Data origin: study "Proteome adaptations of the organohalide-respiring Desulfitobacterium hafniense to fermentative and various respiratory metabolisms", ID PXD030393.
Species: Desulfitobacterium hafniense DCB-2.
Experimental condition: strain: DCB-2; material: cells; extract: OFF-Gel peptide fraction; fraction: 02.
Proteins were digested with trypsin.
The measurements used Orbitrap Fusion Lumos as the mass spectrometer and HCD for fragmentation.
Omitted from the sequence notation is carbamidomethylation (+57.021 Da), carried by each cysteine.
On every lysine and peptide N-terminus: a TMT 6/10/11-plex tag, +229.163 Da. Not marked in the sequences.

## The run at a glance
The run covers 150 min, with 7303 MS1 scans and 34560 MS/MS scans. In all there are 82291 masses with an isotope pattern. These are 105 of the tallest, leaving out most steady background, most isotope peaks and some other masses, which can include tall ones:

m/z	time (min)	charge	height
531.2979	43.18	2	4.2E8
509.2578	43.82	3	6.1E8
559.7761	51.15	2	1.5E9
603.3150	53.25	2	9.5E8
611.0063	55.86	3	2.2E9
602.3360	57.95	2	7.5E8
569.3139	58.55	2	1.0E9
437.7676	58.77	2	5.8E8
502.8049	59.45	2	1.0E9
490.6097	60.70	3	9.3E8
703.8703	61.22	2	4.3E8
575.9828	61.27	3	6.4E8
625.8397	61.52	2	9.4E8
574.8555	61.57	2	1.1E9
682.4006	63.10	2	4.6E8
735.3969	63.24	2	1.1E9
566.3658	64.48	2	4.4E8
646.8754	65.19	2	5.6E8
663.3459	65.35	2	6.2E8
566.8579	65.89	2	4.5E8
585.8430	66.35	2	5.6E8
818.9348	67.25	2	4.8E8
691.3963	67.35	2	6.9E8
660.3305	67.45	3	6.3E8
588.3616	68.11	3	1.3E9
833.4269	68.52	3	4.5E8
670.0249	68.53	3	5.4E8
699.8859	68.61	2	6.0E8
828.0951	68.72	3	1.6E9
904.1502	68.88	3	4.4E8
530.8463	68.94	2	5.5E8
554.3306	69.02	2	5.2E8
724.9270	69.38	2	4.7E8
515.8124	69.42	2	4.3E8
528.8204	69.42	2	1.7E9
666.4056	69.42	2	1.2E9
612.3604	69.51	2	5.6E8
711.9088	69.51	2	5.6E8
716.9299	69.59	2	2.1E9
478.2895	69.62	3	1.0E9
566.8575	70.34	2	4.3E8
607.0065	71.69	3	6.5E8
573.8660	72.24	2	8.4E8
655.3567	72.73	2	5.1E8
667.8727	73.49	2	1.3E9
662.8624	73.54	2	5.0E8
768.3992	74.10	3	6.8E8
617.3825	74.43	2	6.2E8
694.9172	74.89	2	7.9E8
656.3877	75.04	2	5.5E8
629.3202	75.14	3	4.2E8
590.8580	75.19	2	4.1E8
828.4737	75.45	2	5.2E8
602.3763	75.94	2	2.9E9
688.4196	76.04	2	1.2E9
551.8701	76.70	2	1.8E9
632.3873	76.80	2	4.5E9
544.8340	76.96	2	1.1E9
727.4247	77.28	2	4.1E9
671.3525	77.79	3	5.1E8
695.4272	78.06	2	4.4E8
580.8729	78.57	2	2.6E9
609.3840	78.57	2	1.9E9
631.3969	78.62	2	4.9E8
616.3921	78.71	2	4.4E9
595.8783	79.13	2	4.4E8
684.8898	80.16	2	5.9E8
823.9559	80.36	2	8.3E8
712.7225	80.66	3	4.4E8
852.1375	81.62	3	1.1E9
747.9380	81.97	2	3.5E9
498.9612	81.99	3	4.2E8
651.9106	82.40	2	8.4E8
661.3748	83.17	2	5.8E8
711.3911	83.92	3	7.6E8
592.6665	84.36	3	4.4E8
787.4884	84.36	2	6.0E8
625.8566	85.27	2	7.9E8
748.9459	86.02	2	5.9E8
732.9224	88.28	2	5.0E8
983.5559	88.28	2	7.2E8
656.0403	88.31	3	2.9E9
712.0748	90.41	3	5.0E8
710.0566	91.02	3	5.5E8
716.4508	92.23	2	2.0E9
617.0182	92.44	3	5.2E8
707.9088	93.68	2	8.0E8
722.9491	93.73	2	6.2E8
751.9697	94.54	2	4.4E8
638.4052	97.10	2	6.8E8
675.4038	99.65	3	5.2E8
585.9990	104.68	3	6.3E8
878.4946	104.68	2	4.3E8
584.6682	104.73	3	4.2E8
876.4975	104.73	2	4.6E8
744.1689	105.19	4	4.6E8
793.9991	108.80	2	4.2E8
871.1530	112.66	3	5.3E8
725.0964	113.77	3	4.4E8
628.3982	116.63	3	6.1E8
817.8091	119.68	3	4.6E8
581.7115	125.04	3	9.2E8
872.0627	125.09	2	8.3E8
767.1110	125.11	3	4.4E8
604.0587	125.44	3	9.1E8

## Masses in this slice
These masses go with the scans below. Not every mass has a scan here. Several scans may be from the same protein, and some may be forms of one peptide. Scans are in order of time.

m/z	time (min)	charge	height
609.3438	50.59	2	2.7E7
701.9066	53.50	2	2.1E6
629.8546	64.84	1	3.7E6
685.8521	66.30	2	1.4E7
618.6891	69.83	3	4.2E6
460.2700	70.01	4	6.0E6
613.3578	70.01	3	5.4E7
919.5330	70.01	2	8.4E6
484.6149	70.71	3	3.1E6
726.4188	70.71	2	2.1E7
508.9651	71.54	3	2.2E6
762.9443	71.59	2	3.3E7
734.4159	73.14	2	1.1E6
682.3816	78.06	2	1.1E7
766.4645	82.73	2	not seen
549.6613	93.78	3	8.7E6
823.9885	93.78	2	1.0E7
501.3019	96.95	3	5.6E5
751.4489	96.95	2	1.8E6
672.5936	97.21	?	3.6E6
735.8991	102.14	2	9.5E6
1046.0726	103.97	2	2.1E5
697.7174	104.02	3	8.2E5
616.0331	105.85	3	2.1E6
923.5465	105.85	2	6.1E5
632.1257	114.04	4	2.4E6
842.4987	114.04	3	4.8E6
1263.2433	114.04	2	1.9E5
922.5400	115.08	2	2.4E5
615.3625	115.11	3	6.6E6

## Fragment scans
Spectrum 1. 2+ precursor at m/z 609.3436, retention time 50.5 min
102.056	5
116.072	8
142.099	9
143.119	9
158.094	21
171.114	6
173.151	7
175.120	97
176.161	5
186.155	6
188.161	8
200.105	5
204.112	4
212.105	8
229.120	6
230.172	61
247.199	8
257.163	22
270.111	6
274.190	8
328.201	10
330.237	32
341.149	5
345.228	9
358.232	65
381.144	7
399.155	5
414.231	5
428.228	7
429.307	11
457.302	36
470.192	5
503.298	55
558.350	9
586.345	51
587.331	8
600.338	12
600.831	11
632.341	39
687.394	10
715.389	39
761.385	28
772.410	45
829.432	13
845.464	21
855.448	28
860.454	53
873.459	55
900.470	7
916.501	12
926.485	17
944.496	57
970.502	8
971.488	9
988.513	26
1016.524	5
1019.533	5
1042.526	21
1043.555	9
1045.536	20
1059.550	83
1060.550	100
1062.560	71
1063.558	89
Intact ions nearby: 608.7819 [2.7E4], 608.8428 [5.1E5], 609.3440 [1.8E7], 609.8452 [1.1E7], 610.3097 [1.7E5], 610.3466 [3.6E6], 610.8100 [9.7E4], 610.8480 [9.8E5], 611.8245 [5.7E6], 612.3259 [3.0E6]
Ions assigned: y(1) +R (175.120), y(2) +V (274.190), y(3) +A (345.228), y(5) +GT (503.298), y(6) +E (632.341), y(7) +E (761.385), y(8) +V (860.454), b(1) +Q (358.232), b(2) +V (457.302), b(3) +E (586.345), b(4) +E (715.389), b(5) +G (772.410), b(6) +T (873.459), b(7) +A (944.496), y(1)-17 (158.094), y(2)-17 (257.163), y(3)-17 (328.201), b(6)-18 (855.448), b(7)-18 (926.485), a(1) (330.237), a(2) (429.307), a(3) (558.350), a(4) (687.394), a(6) (845.464), a(7) (916.501), precursor-18(2+) (600.338), precursor-17(2+) (600.831), int AV-28 (143.119), int AV (171.114), int VE (229.120), imm. E (102.056), tag ion (230.172)
Assignment: QVEEGTAVR
Estimated confidence: near certain

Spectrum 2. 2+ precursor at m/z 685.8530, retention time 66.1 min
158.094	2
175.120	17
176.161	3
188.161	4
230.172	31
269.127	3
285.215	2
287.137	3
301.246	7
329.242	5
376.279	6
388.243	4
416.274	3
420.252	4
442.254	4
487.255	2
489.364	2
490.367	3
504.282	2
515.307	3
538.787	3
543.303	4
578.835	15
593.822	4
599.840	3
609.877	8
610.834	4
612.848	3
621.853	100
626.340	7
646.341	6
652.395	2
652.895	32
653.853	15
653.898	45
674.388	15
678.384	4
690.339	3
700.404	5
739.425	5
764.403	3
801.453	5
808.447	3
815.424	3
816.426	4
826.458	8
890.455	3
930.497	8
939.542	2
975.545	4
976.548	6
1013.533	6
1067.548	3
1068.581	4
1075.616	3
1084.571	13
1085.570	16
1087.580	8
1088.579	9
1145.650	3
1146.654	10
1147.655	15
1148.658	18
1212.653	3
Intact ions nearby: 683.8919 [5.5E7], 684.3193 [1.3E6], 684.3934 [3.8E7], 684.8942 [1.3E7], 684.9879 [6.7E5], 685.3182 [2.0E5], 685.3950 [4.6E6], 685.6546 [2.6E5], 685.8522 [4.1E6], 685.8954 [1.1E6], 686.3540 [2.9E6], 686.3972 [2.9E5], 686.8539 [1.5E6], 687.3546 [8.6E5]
Ions assigned: y(1) +R (175.120), y(4) +SLE (504.282), y(6) +M[+15.9949]I (764.403), b(7) (1067.548), y(1)-17 (158.094), y(2)-17 (287.137), y(4)-17 (487.255), b(6)-64 (890.455), tag ion (230.172)
Assignment: M[+15.9949]ETM[+15.9949]ISLER
Estimated confidence: very likely

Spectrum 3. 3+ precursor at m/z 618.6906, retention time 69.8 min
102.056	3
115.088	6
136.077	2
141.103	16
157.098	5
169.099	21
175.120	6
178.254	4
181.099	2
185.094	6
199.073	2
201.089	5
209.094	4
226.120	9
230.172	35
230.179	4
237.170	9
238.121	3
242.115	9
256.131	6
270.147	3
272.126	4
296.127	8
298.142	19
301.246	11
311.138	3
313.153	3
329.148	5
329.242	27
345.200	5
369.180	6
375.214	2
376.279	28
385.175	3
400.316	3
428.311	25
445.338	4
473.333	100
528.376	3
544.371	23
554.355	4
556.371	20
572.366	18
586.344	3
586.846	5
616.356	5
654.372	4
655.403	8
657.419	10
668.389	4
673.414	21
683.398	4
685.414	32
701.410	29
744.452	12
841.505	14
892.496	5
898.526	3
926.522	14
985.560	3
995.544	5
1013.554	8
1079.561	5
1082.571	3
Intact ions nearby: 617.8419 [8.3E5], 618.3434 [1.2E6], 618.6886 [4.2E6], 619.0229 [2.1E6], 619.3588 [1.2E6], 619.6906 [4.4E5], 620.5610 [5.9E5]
Ions assigned: y(1) +K (376.279), y(2) +P (473.333), y(2)(2+) (237.170), y(3) +A (544.371), y(4) +E (673.414), y(5) +A (744.452), y(6) +P (841.505), b(1) +V (329.242), b(2) +V (428.311), b(3) +Q (556.371), b(4) +E (685.414), b(6) +P[+15.9949]Q (926.522), b(7) +S (1013.554), y(4)-18 (655.403), b(4)-17 (668.389), b(7)-18 (995.544), a(1) (301.246), a(2) (400.316), a(3) (528.376), a(4) (657.419), a(6) (898.526), a(7) (985.560), int PA-28 (141.103), int SP-28 (157.098), int PA (169.099), int SP (185.094), int AE (201.089), int SPA-18 (238.121), int P[+15.9949]Q (242.115), int SPA (256.131), int AEA (272.126), int PAE (298.142), int P[+15.9949]QS-18 (311.138), int QSP (313.153), int P[+15.9949]QS (329.148), int PAEA (369.180), int SPAE (385.175), imm. E (102.056), tag ion (230.172)
Assignment: VVQEP[+15.9949]QSPAEAPK
Estimated confidence: likely

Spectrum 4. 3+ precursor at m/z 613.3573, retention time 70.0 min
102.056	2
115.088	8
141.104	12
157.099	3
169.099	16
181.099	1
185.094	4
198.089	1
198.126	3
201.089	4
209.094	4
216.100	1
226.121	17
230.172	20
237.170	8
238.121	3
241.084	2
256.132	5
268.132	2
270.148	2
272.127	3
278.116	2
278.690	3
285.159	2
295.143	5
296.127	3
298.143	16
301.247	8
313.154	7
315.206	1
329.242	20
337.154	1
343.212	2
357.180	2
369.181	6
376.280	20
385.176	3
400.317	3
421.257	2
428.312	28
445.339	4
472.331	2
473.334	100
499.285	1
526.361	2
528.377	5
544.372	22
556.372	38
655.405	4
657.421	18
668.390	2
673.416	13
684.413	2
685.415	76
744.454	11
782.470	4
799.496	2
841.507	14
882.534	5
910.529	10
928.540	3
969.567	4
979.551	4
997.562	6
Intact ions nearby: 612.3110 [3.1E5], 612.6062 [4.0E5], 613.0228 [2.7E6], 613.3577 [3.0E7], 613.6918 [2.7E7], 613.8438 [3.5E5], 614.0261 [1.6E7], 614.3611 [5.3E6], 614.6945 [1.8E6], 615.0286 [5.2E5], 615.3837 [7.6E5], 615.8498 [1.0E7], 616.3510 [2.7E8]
Ions assigned: y(1) +K (376.280), y(2) +P (473.334), y(2)(2+) (237.170), y(3) +A (544.372), y(4) +E (673.416), y(5) +A (744.454), y(6) +P (841.507), y(6)(2+) (421.257), y(7) +S (928.540), b(1) +V (329.242), b(2) +V (428.312), b(3) +Q (556.372), b(4) +E (685.415), b(5) +P (782.470), b(6) +Q (910.529), b(7) +S (997.562), y(3)-18 (526.361), y(4)-18 (655.405), b(4)-17 (668.390), b(7)-18 (979.551), a(1) (301.247), a(2) (400.317), a(3) (528.377), a(4) (657.421), a(6) (882.534), a(7) (969.567), int PA-28 (141.104), int SP-28 (157.099), int PA (169.099), int SP (185.094), int QS-18 (198.089), int PQ-28 (198.126), int AE (201.089), int QS (216.100), int PQ (226.121), int SPA-18 (238.121), int SPA (256.132), int AEA (272.127), int PQS-18 (295.143), int PAE (298.143), int PQS (313.154), int VQE (357.180), int PAEA (369.181), int SPAE (385.176), imm. E (102.056), tag ion (230.172)
Assignment: VVQEPQSPAEAPK
Estimated confidence: near certain

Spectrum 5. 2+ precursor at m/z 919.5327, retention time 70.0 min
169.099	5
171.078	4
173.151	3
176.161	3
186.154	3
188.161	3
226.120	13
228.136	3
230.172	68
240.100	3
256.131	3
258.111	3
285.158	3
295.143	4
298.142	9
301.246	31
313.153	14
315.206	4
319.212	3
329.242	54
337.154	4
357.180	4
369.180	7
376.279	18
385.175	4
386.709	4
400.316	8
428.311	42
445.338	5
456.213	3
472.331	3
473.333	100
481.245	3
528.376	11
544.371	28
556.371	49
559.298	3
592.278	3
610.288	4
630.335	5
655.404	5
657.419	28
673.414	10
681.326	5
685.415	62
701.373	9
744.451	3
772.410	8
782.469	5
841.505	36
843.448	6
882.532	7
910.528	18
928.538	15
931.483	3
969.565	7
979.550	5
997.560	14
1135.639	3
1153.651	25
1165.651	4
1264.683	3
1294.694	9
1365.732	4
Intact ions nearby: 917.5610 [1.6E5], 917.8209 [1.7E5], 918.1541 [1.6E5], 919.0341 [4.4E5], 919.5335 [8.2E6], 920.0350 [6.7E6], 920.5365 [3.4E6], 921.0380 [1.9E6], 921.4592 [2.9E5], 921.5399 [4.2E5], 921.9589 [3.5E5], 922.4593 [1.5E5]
Same neutral mass as scan 4, in a different charge state and at about the same time. Recurring here: that scan's b(7), y(1), y(2), y(3), y(4), y(5), y(6) and y(7).
Ions assigned: y(1) +K (376.279), y(2) +P (473.333), y(3) +A (544.371), y(4) +E (673.414), y(5) +A (744.451), y(6) +P (841.505), y(7) +S (928.538), y(9) +PQ (1153.651), b(1) +V (329.242), b(2) +V (428.311), b(3) +Q (556.371), b(4) +E (685.415), b(5) +P (782.469), b(6) +Q (910.528), b(7) +S (997.560), b(9) +PA (1165.651), b(10) +E (1294.694), b(11) +A (1365.732), y(4)-18 (655.404), y(9)-18 (1135.639), y(10)-18 (1264.683), b(7)-18 (979.550), a(1) (301.246), a(2) (400.316), a(3) (528.376), a(4) (657.419), a(6) (882.532), a(7) (969.565), int PA (169.099), int PQ (226.120), int VQ (228.136), int QE-18 (240.100), int SPA (256.131), int QE (258.111), int PQS-18 (295.143), int PAE (298.142), int PQS (313.153), int VQE (357.180), int PAEA (369.180), int SPAE (385.175), int PQSPA (481.245), int PQSPAE (610.288), tag ion (230.172)
Assignment: VVQEPQSPAEAPK
Estimated confidence: near certain

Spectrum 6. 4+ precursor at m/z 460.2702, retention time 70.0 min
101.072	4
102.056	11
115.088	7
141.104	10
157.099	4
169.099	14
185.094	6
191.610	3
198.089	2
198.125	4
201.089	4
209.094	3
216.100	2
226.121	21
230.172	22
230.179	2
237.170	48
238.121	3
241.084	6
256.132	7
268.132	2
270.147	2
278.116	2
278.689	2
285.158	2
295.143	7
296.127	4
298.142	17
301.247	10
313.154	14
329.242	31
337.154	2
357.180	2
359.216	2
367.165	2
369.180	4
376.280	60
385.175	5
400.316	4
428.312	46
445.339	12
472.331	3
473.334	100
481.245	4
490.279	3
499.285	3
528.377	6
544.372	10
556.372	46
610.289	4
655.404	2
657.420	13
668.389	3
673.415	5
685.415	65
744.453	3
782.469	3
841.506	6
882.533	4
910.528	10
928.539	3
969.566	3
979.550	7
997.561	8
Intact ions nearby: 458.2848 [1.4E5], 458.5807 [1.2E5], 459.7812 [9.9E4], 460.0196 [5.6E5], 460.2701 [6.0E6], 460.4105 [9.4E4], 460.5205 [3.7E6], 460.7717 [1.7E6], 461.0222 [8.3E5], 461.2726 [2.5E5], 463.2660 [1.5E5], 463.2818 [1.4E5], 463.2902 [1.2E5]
The same neutral mass as scan 5, at another charge and at about the same time. The peaks in common include that scan's b(7), y(1), y(2), y(3), y(4), y(5), y(6) and y(7).
Ions assigned: y(1) +K (376.280), y(2) +P (473.334), y(2)(2+) (237.170), y(3) +A (544.372), y(4) +E (673.415), y(5) +A (744.453), y(6) +P (841.506), y(7) +S (928.539), b(1) +V (329.242), b(2) +V (428.312), b(3) +Q (556.372), b(4) +E (685.415), b(5) +P (782.469), b(6) +Q (910.528), b(7) +S (997.561), y(4)-18 (655.404), b(4)-17 (668.389), b(7)-18 (979.550), a(1) (301.247), a(2) (400.316), a(3) (528.377), a(4) (657.420), a(6) (882.533), a(7) (969.566), int PA-28 (141.104), int SP-28 (157.099), int PA (169.099), int SP (185.094), int QS-18 (198.089), int PQ-28 (198.125), int AE (201.089), int QS (216.100), int PQ (226.121), int SPA-18 (238.121), int SPA (256.132), int PQS-18 (295.143), int PAE (298.142), int PQS (313.154), int VQE (357.180), int PAEA (369.180), int SPAE (385.175), int PQSPA (481.245), int PQSPAE (610.289), imm. Q (101.072), imm. E (102.056), tag ion (230.172)
Assignment: VVQEPQSPAEAPK
Estimated confidence: near certain

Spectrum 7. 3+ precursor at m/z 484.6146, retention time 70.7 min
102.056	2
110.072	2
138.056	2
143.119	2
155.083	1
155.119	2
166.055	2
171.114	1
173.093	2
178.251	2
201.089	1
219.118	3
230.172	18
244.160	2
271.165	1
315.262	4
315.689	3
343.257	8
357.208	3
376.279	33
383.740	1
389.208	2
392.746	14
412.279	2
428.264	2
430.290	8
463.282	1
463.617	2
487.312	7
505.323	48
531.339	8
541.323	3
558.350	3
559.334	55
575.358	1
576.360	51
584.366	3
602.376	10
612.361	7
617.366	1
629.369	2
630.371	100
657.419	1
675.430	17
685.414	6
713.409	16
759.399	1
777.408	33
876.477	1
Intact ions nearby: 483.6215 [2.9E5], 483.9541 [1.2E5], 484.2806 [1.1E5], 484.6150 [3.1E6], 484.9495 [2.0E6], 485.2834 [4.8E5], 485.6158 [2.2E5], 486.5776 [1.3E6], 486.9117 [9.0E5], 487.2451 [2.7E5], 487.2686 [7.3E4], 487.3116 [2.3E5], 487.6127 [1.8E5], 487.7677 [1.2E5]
Ions assigned: y(1) +K (376.279), y(2) +E (505.323), y(3) +A (576.360), y(4) +V (675.430), b(1) +I (343.257), b(2) +S (430.290), b(3) +E (559.334), b(4) +A (630.371), b(5) +M[+15.9949] (777.408), b(6) +V (876.477), y(2)-18 (487.312), y(2)-18(2+) (244.160), y(3)-18 (558.350), y(4)-18 (657.419), b(2)-18 (412.279), b(3)-18 (541.323), b(4)-18 (612.361), b(5)-64 (713.409), b(5)-18 (759.399), a(1) (315.262), a(3) (531.339), a(4) (602.376), precursor-64(3+) (463.282), int VA-28 (143.119), int VA (171.114), int EA-28 (173.093), int EA (201.089), imm. E (102.056), tag ion (230.172)
Assignment: ISEAM[+15.9949]VAEK
Estimated confidence: near certain

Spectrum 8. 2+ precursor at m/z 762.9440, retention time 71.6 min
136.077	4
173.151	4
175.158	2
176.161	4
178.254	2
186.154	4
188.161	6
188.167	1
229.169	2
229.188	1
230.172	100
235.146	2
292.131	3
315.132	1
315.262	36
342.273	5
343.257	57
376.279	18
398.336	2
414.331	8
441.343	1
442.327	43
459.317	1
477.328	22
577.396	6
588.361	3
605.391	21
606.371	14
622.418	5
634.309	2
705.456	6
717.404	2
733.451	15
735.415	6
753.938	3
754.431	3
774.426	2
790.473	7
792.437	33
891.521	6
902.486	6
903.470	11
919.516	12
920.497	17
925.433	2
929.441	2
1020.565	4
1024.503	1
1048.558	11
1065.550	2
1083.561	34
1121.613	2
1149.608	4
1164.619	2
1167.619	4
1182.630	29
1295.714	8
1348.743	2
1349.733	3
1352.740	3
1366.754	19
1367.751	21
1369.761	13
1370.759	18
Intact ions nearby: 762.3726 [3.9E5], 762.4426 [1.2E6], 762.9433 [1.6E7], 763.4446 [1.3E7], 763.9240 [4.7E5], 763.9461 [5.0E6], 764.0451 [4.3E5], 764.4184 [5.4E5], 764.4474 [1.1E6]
Ions assigned: y(1) +K (376.279), y(2) +T (477.328), y(3) +E (606.371), y(4) +E (735.415), y(5) +G (792.437), y(6) +Q (920.497), y(7) +Y (1083.561), y(8) +V (1182.630), b(1) +I (343.257), b(2) +V (442.327), b(3) +Y (605.391), b(4) +Q (733.451), b(5) +G (790.473), b(6) +E (919.516), b(7) +E (1048.558), b(8) +T (1149.608), y(2)-18 (459.317), y(3)-18 (588.361), y(4)-18 (717.404), y(5)-18 (774.426), y(6)-17 (903.470), y(7)-18 (1065.550), y(8)-18 (1164.619), b(6)-17 (902.486), a(1) (315.262), a(2) (414.331), a(3) (577.396), a(4) (705.456), a(6) (891.521), a(7) (1020.565), a(8) (1121.613), precursor-18(2+) (753.938), precursor-17(2+) (754.431), int YQ (292.131), int QGE (315.132), imm. Y (136.077), tag ion (230.172)
Assignment: IVYQGEETK
Estimated confidence: near certain

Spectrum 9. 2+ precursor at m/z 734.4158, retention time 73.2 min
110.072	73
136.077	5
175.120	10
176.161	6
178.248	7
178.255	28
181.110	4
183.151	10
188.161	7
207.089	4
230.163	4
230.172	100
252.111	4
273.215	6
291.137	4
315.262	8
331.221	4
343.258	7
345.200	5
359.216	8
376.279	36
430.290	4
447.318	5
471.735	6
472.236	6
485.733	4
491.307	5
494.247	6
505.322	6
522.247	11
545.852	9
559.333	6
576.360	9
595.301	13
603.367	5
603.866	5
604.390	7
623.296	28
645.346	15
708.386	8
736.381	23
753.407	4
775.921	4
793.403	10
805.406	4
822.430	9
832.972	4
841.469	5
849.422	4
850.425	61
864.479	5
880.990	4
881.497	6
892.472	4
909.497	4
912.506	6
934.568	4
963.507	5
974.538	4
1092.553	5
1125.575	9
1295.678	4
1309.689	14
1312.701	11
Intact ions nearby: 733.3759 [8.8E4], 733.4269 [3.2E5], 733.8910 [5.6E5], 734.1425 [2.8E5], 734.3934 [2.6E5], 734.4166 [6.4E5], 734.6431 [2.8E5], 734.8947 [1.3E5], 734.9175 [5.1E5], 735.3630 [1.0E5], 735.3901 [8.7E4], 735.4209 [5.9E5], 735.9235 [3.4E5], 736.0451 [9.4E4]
Against scan 7, the neutral mass is about 16.00 Da heavier. Shared peaks include scan 7's b(1), b(2), b(3), y(1), y(2) and y(3). Shifted by that mass: that scan's b(5) to 793.403, b(6) to 892.472.
Ions assigned: y(1) +K (376.279), y(2) +E (505.322), y(3) +A (576.360), y(6) +AM[+31.9898]V (909.497), y(8) +SE (1125.575), b(1) +I (343.258), b(2) +S (430.290), b(3) +E (559.333), b(5) +AM[+31.9898] (793.403), b(6) +V (892.472), b(7) +A (963.507), b(8) +E (1092.553), a(1) (315.262), a(6) (864.479), tag ion (230.172)
Assignment: ISEAM[+31.9898]VAEK
Estimated confidence: very likely

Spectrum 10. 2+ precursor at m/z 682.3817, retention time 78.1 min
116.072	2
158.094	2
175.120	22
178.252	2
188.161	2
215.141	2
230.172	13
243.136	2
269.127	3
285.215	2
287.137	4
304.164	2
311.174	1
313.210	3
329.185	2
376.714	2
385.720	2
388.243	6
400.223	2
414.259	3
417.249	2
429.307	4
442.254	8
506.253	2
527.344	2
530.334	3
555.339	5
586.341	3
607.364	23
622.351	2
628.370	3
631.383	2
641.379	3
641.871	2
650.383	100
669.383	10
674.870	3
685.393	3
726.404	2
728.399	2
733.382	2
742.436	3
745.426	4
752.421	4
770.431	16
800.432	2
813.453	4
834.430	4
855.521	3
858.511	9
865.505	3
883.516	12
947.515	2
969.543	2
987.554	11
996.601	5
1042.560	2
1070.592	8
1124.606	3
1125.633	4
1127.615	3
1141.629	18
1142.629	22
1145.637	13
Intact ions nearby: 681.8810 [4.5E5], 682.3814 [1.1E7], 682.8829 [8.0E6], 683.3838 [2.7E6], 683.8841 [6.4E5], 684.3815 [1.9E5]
Ions assigned: y(1) +R (175.120), y(2) +E (304.164), y(3) +I (417.249), y(4) +L (530.334), y(5) +T (631.383), y(6) +N (745.426), y(7) +I (858.511), y(8) +E (987.554), b(2) +M[+15.9949]E (506.253), b(4) +IN (733.382), b(5) +T (834.430), b(6) +L (947.515), y(1)-17 (158.094), y(2)-17 (287.137), y(3)-17 (400.223), y(6)-17 (728.399), y(8)-18 (969.543), b(2)-64 (442.254), b(3)-64 (555.339), b(4)-64 (669.383), b(5)-64 (770.431), b(6)-64 (883.516), b(7)-64 (996.601), precursor-64(2+) (650.383), tag ion (230.172)
Assignment: M[+15.9949]EINTLIER
Estimated confidence: near certain

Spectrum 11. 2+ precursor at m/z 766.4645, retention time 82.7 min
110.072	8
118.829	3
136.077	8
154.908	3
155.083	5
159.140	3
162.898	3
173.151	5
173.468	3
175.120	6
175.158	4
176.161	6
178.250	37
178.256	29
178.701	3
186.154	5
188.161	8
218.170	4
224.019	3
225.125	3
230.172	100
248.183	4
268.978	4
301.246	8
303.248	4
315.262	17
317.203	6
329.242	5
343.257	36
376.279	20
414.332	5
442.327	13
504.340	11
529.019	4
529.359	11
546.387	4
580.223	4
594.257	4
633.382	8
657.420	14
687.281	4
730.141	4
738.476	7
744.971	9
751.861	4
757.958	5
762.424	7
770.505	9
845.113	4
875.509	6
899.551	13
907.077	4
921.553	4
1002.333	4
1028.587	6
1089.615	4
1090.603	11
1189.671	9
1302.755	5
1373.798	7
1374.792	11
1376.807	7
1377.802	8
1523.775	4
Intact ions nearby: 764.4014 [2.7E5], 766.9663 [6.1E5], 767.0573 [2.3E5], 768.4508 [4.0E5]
Ions assigned: y(1) +K (376.279), y(2) +Q (504.340), y(3) +E (633.382), y(4) +E (762.424), y(5) +L (875.509), y(7) +SQ (1090.603), y(8) +V (1189.671), b(1) +L (343.257), b(2) +V (442.327), b(3) +S (529.359), b(4) +Q (657.420), b(5) +L (770.505), b(6) +E (899.551), b(7) +E (1028.587), a(1) (315.262), a(2) (414.332), precursor-17(2+) (757.958), tag ion (230.172)
Assignment: LVSQLEEQK
Estimated confidence: near certain

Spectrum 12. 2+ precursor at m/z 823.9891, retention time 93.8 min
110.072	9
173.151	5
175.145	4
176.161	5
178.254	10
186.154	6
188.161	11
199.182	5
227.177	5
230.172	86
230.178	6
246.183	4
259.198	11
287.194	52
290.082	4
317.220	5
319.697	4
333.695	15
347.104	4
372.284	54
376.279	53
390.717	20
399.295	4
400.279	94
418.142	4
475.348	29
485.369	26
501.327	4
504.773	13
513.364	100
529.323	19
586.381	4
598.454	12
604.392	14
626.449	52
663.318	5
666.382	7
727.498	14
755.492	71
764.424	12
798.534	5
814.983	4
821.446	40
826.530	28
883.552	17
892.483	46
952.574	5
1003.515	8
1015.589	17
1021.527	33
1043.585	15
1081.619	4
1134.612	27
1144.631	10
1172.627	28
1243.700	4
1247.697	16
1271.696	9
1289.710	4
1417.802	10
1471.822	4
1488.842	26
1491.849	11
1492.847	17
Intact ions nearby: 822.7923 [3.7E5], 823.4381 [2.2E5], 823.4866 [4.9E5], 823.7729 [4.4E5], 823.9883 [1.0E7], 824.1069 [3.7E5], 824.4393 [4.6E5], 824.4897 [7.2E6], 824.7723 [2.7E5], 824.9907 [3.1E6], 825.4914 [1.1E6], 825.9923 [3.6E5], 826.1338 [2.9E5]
Ions assigned: y(1) +K (376.279), y(2) +V (475.348), y(3) +E (604.392), y(4) +C (764.424), y(5) +G (821.446), y(6) +A (892.483), y(7) +E (1021.527), y(8) +L (1134.612), y(9) +L (1247.697), b(1) +G (287.194), b(2) +L (400.279), b(3) +L (513.364), b(4) +L (626.449), b(5) +E (755.492), b(6) +A (826.530), b(7) +G (883.552), b(8) +C (1043.585), b(9) +E (1172.627), b(10) +V (1271.696), y(3)-18 (586.381), y(7)-18 (1003.515), a(1) (259.198), a(2) (372.284), a(3) (485.369), a(4) (598.454), a(5) (727.498), a(6) (798.534), a(8) (1015.589), a(9) (1144.631), a(10) (1243.700), precursor-18(2+) (814.983), int LL-28 (199.182), int LL (227.177), int CE (290.082), int GCE (347.104), int EAGC (418.142), tag ion (230.172)
Assignment: GLLLEAGCEVK
Estimated confidence: near certain

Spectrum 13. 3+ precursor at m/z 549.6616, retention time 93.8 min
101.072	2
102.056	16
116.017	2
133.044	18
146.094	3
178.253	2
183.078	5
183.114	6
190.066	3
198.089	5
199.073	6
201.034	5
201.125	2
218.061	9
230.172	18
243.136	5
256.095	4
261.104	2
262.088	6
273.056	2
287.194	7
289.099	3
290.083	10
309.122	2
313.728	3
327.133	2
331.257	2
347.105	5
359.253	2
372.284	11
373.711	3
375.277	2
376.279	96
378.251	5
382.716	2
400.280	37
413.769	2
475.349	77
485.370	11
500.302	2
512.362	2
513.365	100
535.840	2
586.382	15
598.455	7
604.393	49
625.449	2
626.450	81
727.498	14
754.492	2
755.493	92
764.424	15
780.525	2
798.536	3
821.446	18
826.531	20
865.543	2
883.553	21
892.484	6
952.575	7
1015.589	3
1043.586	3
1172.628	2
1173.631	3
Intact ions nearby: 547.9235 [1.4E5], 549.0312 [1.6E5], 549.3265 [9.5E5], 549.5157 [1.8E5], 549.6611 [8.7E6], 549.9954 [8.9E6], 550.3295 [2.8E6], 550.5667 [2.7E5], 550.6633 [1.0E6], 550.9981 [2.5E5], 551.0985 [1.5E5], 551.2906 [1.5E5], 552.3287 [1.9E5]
The same neutral mass as scan 12, in a different charge state and at about the same time. Recurring here: that scan's b(8), b(9), y(1), y(2), y(3), y(4), y(5) and y(6).
Ions assigned: y(1) +K (376.279), y(2) +V (475.349), y(3) +E (604.393), y(4) +C (764.424), y(4)(2+) (382.716), y(5) +G (821.446), y(6) +A (892.484), b(1) +G (287.194), b(2) +L (400.280), b(3) +L (513.365), b(4) +L (626.450), b(5) +E (755.493), b(6) +A (826.531), b(7) +G (883.553), b(8) +C (1043.586), b(9) +E (1172.628), y(1)-17 (359.253), y(3)-18 (586.382), y(4)-18(2+) (373.711), b(7)-18 (865.543), a(2) (372.284), a(3) (485.370), a(4) (598.455), a(5) (727.498), a(6) (798.536), a(8) (1015.589), int GC-28 (190.066), int GC (218.061), int LE (243.136), int CE-28 (262.088), int AGC (289.099), int CE (290.083), int GCE (347.105), imm. E (102.056), imm. C(cam) (133.044), tag ion (230.172), b(9) M+1 (1173.631)
Assignment: GLLLEAGCEVK
Estimated confidence: near certain

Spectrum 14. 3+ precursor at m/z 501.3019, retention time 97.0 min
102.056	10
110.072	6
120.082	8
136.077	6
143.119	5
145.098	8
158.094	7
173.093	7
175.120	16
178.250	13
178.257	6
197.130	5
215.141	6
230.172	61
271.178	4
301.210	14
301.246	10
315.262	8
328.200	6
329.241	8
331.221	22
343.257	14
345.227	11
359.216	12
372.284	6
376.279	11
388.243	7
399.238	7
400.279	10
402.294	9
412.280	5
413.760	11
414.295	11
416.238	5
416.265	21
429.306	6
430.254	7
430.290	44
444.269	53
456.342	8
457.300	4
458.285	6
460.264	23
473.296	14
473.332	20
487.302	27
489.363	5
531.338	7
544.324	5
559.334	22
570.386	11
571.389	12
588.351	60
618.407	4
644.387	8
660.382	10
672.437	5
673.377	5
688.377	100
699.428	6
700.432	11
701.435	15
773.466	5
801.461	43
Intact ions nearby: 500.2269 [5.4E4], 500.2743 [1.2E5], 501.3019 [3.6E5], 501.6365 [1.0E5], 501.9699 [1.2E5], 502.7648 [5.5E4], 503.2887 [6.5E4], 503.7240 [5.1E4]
Ions assigned: y(1) +R (175.120), y(3) +GL (345.227), y(4) +A (416.265), y(5) +A (487.302), y(6) +T (588.351), y(7) +I (701.435), b(1) +E (359.216), b(2) +T (460.264), b(3) +V (559.334), b(4) +E (688.377), b(5) +L (801.461), y(1)-17 (158.094), y(2)-17 (271.178), y(3)-17 (328.200), y(4)-17 (399.238), a(1) (331.221), a(3) (531.338), a(4) (660.382), a(5) (773.466), int TA-28 (145.098), int TA (173.093), int IT-18 (197.130), int IT (215.141), imm. E (102.056), tag ion (230.172)
Assignment: ETVELITAAGLR
Estimated confidence: near certain

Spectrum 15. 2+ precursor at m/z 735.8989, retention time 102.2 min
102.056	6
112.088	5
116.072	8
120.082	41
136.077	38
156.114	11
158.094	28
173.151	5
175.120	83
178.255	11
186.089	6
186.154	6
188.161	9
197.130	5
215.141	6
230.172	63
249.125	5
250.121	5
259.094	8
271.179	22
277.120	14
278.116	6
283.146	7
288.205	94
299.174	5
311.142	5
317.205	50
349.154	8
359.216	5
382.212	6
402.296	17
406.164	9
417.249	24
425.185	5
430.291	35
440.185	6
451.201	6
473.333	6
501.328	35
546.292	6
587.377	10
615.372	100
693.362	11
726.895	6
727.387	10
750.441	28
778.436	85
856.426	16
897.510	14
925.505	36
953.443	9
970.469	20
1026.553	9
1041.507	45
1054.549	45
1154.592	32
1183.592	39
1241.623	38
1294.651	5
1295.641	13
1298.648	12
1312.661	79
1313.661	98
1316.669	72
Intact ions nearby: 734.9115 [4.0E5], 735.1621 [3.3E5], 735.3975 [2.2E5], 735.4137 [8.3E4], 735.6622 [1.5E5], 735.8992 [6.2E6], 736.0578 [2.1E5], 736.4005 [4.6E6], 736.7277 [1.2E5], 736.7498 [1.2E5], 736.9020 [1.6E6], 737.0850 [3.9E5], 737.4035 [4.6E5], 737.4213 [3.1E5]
Ions assigned: y(1) +R (175.120), y(2) +L (288.205), y(3) +E (417.249), y(4) +E (546.292), y(5) +F (693.362), y(6) +Y (856.426), y(7) +N (970.469), y(8) +A (1041.507), y(9) +I (1154.592), b(1) +S (317.205), b(2) +I (430.291), b(3) +A (501.328), b(4) +N (615.372), b(5) +Y (778.436), b(6) +F (925.505), b(7) +E (1054.549), b(8) +E (1183.592), y(1)-17 (158.094), y(2)-17 (271.179), y(7)-17 (953.443), a(2) (402.296), a(3) (473.333), a(4) (587.377), a(5) (750.441), a(6) (897.510), a(7) (1026.553), precursor-18(2+) (726.895), precursor-17(2+) (727.387), int AN (186.089), int FE-28 (249.125), int NY-28 (250.121), int EE (259.094), int FE (277.120), int NY (278.116), int YF-28 (283.146), int IAN (299.174), int YF (311.142), int ANY (349.154), int FEE (406.164), int NYF (425.185), int YFE (440.185), imm. E (102.056), imm. R-17 (112.088), imm. F (120.082), imm. Y (136.077), tag ion (230.172)
Assignment: SIANYFEELR
Estimated confidence: near certain

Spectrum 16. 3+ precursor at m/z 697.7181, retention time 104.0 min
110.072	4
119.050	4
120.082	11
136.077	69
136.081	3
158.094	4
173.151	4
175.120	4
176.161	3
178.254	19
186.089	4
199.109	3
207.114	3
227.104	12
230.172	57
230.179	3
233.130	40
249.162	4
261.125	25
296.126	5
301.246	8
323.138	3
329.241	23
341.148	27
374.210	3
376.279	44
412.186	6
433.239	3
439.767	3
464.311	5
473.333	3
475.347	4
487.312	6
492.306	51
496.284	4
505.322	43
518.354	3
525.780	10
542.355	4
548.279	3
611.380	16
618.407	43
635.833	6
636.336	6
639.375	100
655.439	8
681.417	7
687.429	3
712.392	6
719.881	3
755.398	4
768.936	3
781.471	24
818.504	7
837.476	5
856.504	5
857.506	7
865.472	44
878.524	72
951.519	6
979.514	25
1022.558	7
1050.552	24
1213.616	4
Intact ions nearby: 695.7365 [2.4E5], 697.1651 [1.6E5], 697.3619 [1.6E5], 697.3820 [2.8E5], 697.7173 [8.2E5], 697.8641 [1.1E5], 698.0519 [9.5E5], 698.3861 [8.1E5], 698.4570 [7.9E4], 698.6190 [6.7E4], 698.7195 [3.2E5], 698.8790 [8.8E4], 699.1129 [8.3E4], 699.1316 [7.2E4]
Ions assigned: y(1) +K (376.279), y(2) +E (505.322), y(3) +I (618.407), y(4) +Y (781.471), y(5) +P (878.524), y(5)(2+) (439.767), b(1) +V (329.241), b(2) +Y (492.306), b(3) +F (639.375), b(5) +PE (865.472), b(6) +N (979.514), b(7) +A (1050.552), b(8) +Y (1213.616), y(2)-18 (487.312), a(1) (301.246), a(2) (464.311), a(3) (611.380), a(5) (837.476), a(6) (951.519), a(7) (1022.558), int NA-28 (158.094), int NA (186.089), int PE-28 (199.109), int PE (227.104), int YP-28 (233.130), int YP (261.125), int PEN-18 (323.138), int PEN (341.148), int PYI (374.210), int PENA (412.186), imm. F (120.082), imm. Y (136.077), tag ion (230.172)
Assignment: VYFPENAYPYIEK
Estimated confidence: near certain

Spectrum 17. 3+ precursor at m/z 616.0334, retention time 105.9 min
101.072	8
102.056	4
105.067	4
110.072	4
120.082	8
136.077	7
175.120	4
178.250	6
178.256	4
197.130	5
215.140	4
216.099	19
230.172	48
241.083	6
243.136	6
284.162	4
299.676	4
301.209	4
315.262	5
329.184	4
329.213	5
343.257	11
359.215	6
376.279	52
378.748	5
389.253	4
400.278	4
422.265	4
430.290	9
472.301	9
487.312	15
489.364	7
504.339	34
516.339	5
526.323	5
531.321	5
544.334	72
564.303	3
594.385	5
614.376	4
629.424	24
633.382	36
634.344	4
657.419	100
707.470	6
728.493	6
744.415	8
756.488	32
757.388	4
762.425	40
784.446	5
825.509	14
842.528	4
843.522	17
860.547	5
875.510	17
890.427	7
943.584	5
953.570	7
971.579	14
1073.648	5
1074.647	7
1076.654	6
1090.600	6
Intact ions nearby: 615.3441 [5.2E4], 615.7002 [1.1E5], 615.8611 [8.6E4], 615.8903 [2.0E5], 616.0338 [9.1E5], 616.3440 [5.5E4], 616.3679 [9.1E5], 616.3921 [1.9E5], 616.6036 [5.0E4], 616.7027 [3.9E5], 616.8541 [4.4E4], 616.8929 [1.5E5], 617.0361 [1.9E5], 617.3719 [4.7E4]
Relative to scan 11, this peptide measures about 314.16 Da heavier. Recurring here: scan 11's b(1), y(1), y(2), y(3), y(4), y(5) and y(7). Shifted by that mass: that scan's b(2) to 756.488 (b(5) here), b(3) to 843.522 (b(6) here), b(4) to 971.579 (b(7) here).
Ions assigned: y(1) +K (376.279), y(2) +Q (504.339), y(3) +E (633.382), y(4) +E (762.425), y(5) +L (875.510), y(7) +SQ (1090.600), b(1) +I (343.257), b(2) +S (430.290), b(3) +N (544.334), b(4) +L (657.419), b(5) +V (756.488), b(6) +S (843.522), b(7) +Q (971.579), y(2)-17 (487.312), y(4)-18 (744.415), b(3)-18 (526.323), b(6)-18 (825.509), b(7)-18 (953.570), a(1) (315.262), a(3) (516.339), a(4) (629.424), a(5) (728.493), a(7) (943.584), int LE-28 (215.140), int SQ (216.099), int LE (243.136), int SQL (329.184), imm. Q (101.072), imm. E (102.056), tag ion (230.172)
Assignment: ISNLVSQLEEQK
Estimated confidence: near certain

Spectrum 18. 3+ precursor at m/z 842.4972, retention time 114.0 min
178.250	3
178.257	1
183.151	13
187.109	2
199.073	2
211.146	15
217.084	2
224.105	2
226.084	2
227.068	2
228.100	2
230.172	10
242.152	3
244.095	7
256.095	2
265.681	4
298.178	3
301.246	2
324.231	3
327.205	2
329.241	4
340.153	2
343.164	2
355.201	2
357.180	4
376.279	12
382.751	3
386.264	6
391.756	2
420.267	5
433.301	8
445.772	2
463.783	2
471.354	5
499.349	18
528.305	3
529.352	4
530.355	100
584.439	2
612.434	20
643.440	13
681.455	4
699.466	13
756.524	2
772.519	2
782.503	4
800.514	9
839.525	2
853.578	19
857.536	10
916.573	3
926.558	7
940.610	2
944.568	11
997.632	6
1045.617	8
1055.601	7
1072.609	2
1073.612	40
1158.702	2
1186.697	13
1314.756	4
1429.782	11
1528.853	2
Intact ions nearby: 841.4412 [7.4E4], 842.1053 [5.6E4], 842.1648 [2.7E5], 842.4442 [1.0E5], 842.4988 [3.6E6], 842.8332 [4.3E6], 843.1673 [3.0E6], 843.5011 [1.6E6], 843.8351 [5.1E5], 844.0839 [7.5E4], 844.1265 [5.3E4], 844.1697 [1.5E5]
Ions assigned: y(1) +K (376.279), y(2) +G (433.301), y(3) +P (530.355), y(3)(2+) (265.681), y(4) +L (643.440), y(5) +L (756.524), y(6) +P (853.578), y(7) +S (940.610), y(8) +G (997.632), b(1) +V (329.241), b(2) +G (386.264), b(3) +I (499.349), b(4) +L (612.434), b(5) +S (699.466), b(6) +T (800.514), b(7) +G (857.536), b(8) +S (944.568), b(9) +E (1073.612), b(10) +L (1186.697), b(11) +Q (1314.756), b(12) +D (1429.782), b(13) +V (1528.853), b(5)-18 (681.455), b(6)-18 (782.503), b(7)-18 (839.525), b(8)-18 (926.558), b(9)-18 (1055.601), a(1) (301.246), a(3) (471.354), a(4) (584.439), a(6) (772.519), a(8) (916.573), a(9) (1045.617), a(10) (1158.702), int PL-28 (183.151), int SE-18 (199.073), int PL (211.146), int SE (217.084), int LQ (242.152), int QD (244.095), int SPL (298.178), int PLL (324.231), int QDV (343.164), int GSPL (355.201), int LQD (357.180), tag ion (230.172)
Assignment: VGILSTGSELQDVGSPLLPGK
Estimated confidence: near certain

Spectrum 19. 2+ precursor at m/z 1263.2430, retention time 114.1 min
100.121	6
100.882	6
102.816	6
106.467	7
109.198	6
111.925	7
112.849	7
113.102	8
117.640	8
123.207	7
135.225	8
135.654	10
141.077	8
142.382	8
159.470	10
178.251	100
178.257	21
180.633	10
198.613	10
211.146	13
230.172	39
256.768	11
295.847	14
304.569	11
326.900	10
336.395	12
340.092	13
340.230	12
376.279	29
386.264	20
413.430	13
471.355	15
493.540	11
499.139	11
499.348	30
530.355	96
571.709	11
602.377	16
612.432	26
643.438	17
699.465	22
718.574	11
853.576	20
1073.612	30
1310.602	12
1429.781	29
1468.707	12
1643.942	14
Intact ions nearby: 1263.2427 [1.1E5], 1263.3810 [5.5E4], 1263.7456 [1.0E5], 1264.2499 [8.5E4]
Same neutral mass as scan 18, in a different charge state and at about the same time. The peaks in common include that scan's b(4), b(5), b(9), b(12), y(1), y(3), y(4) and y(6).
Ions assigned: y(1) +K (376.279), y(3) +PG (530.355), y(4) +L (643.438), y(6) +PL (853.576), b(2) +VG (386.264), b(3) +I (499.348), b(4) +L (612.432), b(5) +S (699.465), b(9) (1073.612), b(12) +LQD (1429.781), a(3) (471.355), int PL (211.146), tag ion (230.172)
Assignment: VGILSTGSELQDVGSPLLPGK
Estimated confidence: near certain

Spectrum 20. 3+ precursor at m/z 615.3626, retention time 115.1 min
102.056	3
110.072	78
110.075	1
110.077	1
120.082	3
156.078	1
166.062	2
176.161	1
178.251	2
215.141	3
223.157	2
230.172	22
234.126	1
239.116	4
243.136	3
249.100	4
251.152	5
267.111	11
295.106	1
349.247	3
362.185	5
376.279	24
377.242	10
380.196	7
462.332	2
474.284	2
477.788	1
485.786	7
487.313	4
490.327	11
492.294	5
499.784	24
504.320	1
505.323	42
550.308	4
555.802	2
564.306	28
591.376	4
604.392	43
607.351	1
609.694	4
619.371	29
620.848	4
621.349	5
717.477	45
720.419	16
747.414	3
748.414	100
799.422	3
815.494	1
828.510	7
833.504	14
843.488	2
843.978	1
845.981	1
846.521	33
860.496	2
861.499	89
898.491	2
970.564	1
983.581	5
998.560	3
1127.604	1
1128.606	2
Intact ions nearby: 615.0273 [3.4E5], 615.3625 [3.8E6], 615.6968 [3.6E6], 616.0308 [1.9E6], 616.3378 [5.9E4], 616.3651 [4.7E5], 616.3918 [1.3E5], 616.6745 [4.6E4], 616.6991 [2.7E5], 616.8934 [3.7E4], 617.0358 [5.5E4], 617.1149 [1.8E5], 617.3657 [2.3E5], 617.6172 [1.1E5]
Ions assigned: y(1) +K (376.279), y(2) +E (505.323), y(3) +V (604.392), y(4) +L (717.477), y(5) +E (846.521), y(6) +H (983.581), y(6)(2+) (492.294), b(1) +F (377.242), b(2) +L (490.327), b(3) +E (619.371), b(4) +E (748.414), b(5) +L (861.499), b(6) +H (998.560), b(6)(2+) (499.784), b(7) +E (1127.604), b(7)(2+) (564.306), b(8)(2+) +L (620.848), y(2)-18 (487.313), y(5)-18 (828.510), b(5)-18 (843.488), a(1) (349.247), a(2) (462.332), a(3) (591.376), a(4) (720.419), a(5) (833.504), a(6) (970.564), int LE-28 (215.141), int LH-28 (223.157), int HE-28 (239.116), int LE (243.136), int HE-18 (249.100), int LH (251.152), int HE (267.111), int ELH-18 (362.185), int ELH (380.196), imm. E (102.056), imm. H (110.072), imm. F (120.082), tag ion (230.172), b(8)(2+) M+1 (621.349), b(7) M+1 (1128.606)
Assignment: FLEELHELVEK
Estimated confidence: near certain

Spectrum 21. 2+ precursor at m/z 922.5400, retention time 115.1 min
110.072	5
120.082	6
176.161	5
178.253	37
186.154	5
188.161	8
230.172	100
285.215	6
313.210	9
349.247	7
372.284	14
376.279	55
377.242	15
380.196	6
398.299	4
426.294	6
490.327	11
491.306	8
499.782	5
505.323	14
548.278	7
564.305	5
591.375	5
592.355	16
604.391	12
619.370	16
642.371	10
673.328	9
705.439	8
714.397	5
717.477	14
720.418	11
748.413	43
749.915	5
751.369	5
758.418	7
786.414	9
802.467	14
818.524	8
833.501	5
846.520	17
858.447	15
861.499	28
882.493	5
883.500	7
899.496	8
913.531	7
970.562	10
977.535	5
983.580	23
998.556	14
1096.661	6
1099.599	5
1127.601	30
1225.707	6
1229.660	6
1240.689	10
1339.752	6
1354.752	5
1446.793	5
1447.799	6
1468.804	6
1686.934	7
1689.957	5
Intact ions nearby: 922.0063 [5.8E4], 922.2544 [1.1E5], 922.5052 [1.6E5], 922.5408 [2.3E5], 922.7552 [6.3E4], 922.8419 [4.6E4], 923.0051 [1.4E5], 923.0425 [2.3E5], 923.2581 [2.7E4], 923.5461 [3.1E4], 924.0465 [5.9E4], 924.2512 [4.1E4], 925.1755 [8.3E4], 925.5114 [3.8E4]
The same neutral mass as scan 20, at another charge and at about the same time. The peaks in common include that scan's b(7), b(7)(2+), y(1), y(2), y(3), y(4), y(5) and y(6).
Ions assigned: y(1) +K (376.279), y(2) +E (505.323), y(3) +V (604.391), y(4) +L (717.477), y(5) +E (846.520), y(6) +H (983.580), y(7) +L (1096.661), y(8) +E (1225.707), y(9) +E (1354.752), b(1) +F (377.242), b(2) +L (490.327), b(3) +E (619.370), b(4) +E (748.413), b(5) +L (861.499), b(6) +H (998.556), b(6)(2+) (499.782), b(7) +E (1127.601), b(7)(2+) (564.305), b(8) +L (1240.689), b(9) +V (1339.752), b(10) +E (1468.804), a(1) (349.247), a(3) (591.375), a(4) (720.418), a(5) (833.501), a(6) (970.562), precursor-18(2+) (913.531), int ELH (380.196), imm. H (110.072), imm. F (120.082), tag ion (230.172)
Assignment: FLEELHELVEK
Estimated confidence: near certain

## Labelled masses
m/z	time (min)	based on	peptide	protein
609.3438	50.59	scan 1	QVEEGTAVR	nrdR
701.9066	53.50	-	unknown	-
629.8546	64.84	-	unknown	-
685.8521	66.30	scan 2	M[+15.9949]ETM[+15.9949]ISLER	Molybdopterin molybdenumtransferase (B8FTL5)
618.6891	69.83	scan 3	VVQEP[+15.9949]QSPAEAPK (uncertain)	Acetyl-CoA carboxylase, biotin carboxyl carrier protein (B8FQ65), if the peptide is right
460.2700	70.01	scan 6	VVQEPQSPAEAPK	Acetyl-CoA carboxylase, biotin carboxyl carrier protein (B8FQ65)
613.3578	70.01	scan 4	VVQEPQSPAEAPK	Acetyl-CoA carboxylase, biotin carboxyl carrier protein (B8FQ65)
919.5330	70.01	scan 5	VVQEPQSPAEAPK	Acetyl-CoA carboxylase, biotin carboxyl carrier protein (B8FQ65)
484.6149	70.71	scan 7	ISEAM[+15.9949]VAEK	Cysteine-rich domain-containing protein (B8G1M5)
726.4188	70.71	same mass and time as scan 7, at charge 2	ISEAM[+15.9949]VAEK	Cysteine-rich domain-containing protein (B8G1M5)
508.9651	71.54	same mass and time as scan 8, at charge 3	IVYQGEETK	Molybdopterin molybdenumtransferase (B8FTL5)
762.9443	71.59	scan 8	IVYQGEETK	Molybdopterin molybdenumtransferase (B8FTL5)
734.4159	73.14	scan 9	ISEAM[+31.9898]VAEK	Cysteine-rich domain-containing protein (B8G1M5)
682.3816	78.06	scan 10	M[+15.9949]EINTLIER	Uncharacterized protein (B8FWG6)
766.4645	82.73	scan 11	LVSQLEEQK	Acetyl-CoA carboxylase, biotin carboxyl carrier protein (B8FQ65)
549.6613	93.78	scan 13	GLLLEAGCEVK	Molybdopterin molybdenumtransferase (B8FTL5)
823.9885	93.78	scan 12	GLLLEAGCEVK	Molybdopterin molybdenumtransferase (B8FTL5)
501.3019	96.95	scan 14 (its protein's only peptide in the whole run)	ETVELITAAGLR	Cobalamin B12-binding domain protein (B8FPC9) (rests on one peptide)
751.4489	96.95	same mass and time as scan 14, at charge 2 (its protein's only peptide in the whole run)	ETVELITAAGLR	Cobalamin B12-binding domain protein (B8FPC9) (rests on one peptide)
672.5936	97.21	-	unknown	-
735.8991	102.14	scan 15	SIANYFEELR	Acetyl-CoA carboxylase, biotin carboxyl carrier protein (B8FQ65)
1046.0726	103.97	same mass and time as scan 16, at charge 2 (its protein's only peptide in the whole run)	VYFPENAYPYIEK	Uroporphyrinogen decarboxylase (URO-D) (B8FZI1) (rests on one peptide)
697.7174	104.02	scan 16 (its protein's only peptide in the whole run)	VYFPENAYPYIEK	Uroporphyrinogen decarboxylase (URO-D) (B8FZI1) (rests on one peptide)
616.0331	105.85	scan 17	ISNLVSQLEEQK	Acetyl-CoA carboxylase, biotin carboxyl carrier protein (B8FQ65)
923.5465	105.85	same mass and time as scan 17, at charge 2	ISNLVSQLEEQK	Acetyl-CoA carboxylase, biotin carboxyl carrier protein (B8FQ65)
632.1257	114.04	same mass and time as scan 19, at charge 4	VGILSTGSELQDVGSPLLPGK	Molybdopterin molybdenumtransferase (B8FTL5)
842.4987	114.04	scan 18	VGILSTGSELQDVGSPLLPGK	Molybdopterin molybdenumtransferase (B8FTL5)
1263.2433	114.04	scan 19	VGILSTGSELQDVGSPLLPGK	Molybdopterin molybdenumtransferase (B8FTL5)
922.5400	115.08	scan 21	FLEELHELVEK	nrdR
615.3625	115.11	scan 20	FLEELHELVEK	nrdR

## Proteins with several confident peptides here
- Scans 1, 20 and 21: 2 peptides of Transcriptional repressor NrdR (nrdR, B8G0R5). These scans cover residues 18-26 and 140-150 of its 154 residues.
- Scans 2, 8, 12, 13, 18 and 19: 4 peptides of Molybdopterin molybdenumtransferase (Dhaf_4098, B8FTL5). These scans cover residues 1-9, 133-141, 177-197 and 208-218 of its 404 residues.
- Scans 4, 5, 6, 11, 15 and 17: 4 peptides of Acetyl-CoA carboxylase, biotin carboxyl carrier protein (Dhaf_3508, B8FQ65). These scans cover residues 265-274, 301-312 and 530-542 of its 621 residues. Scan 3 may belong here too.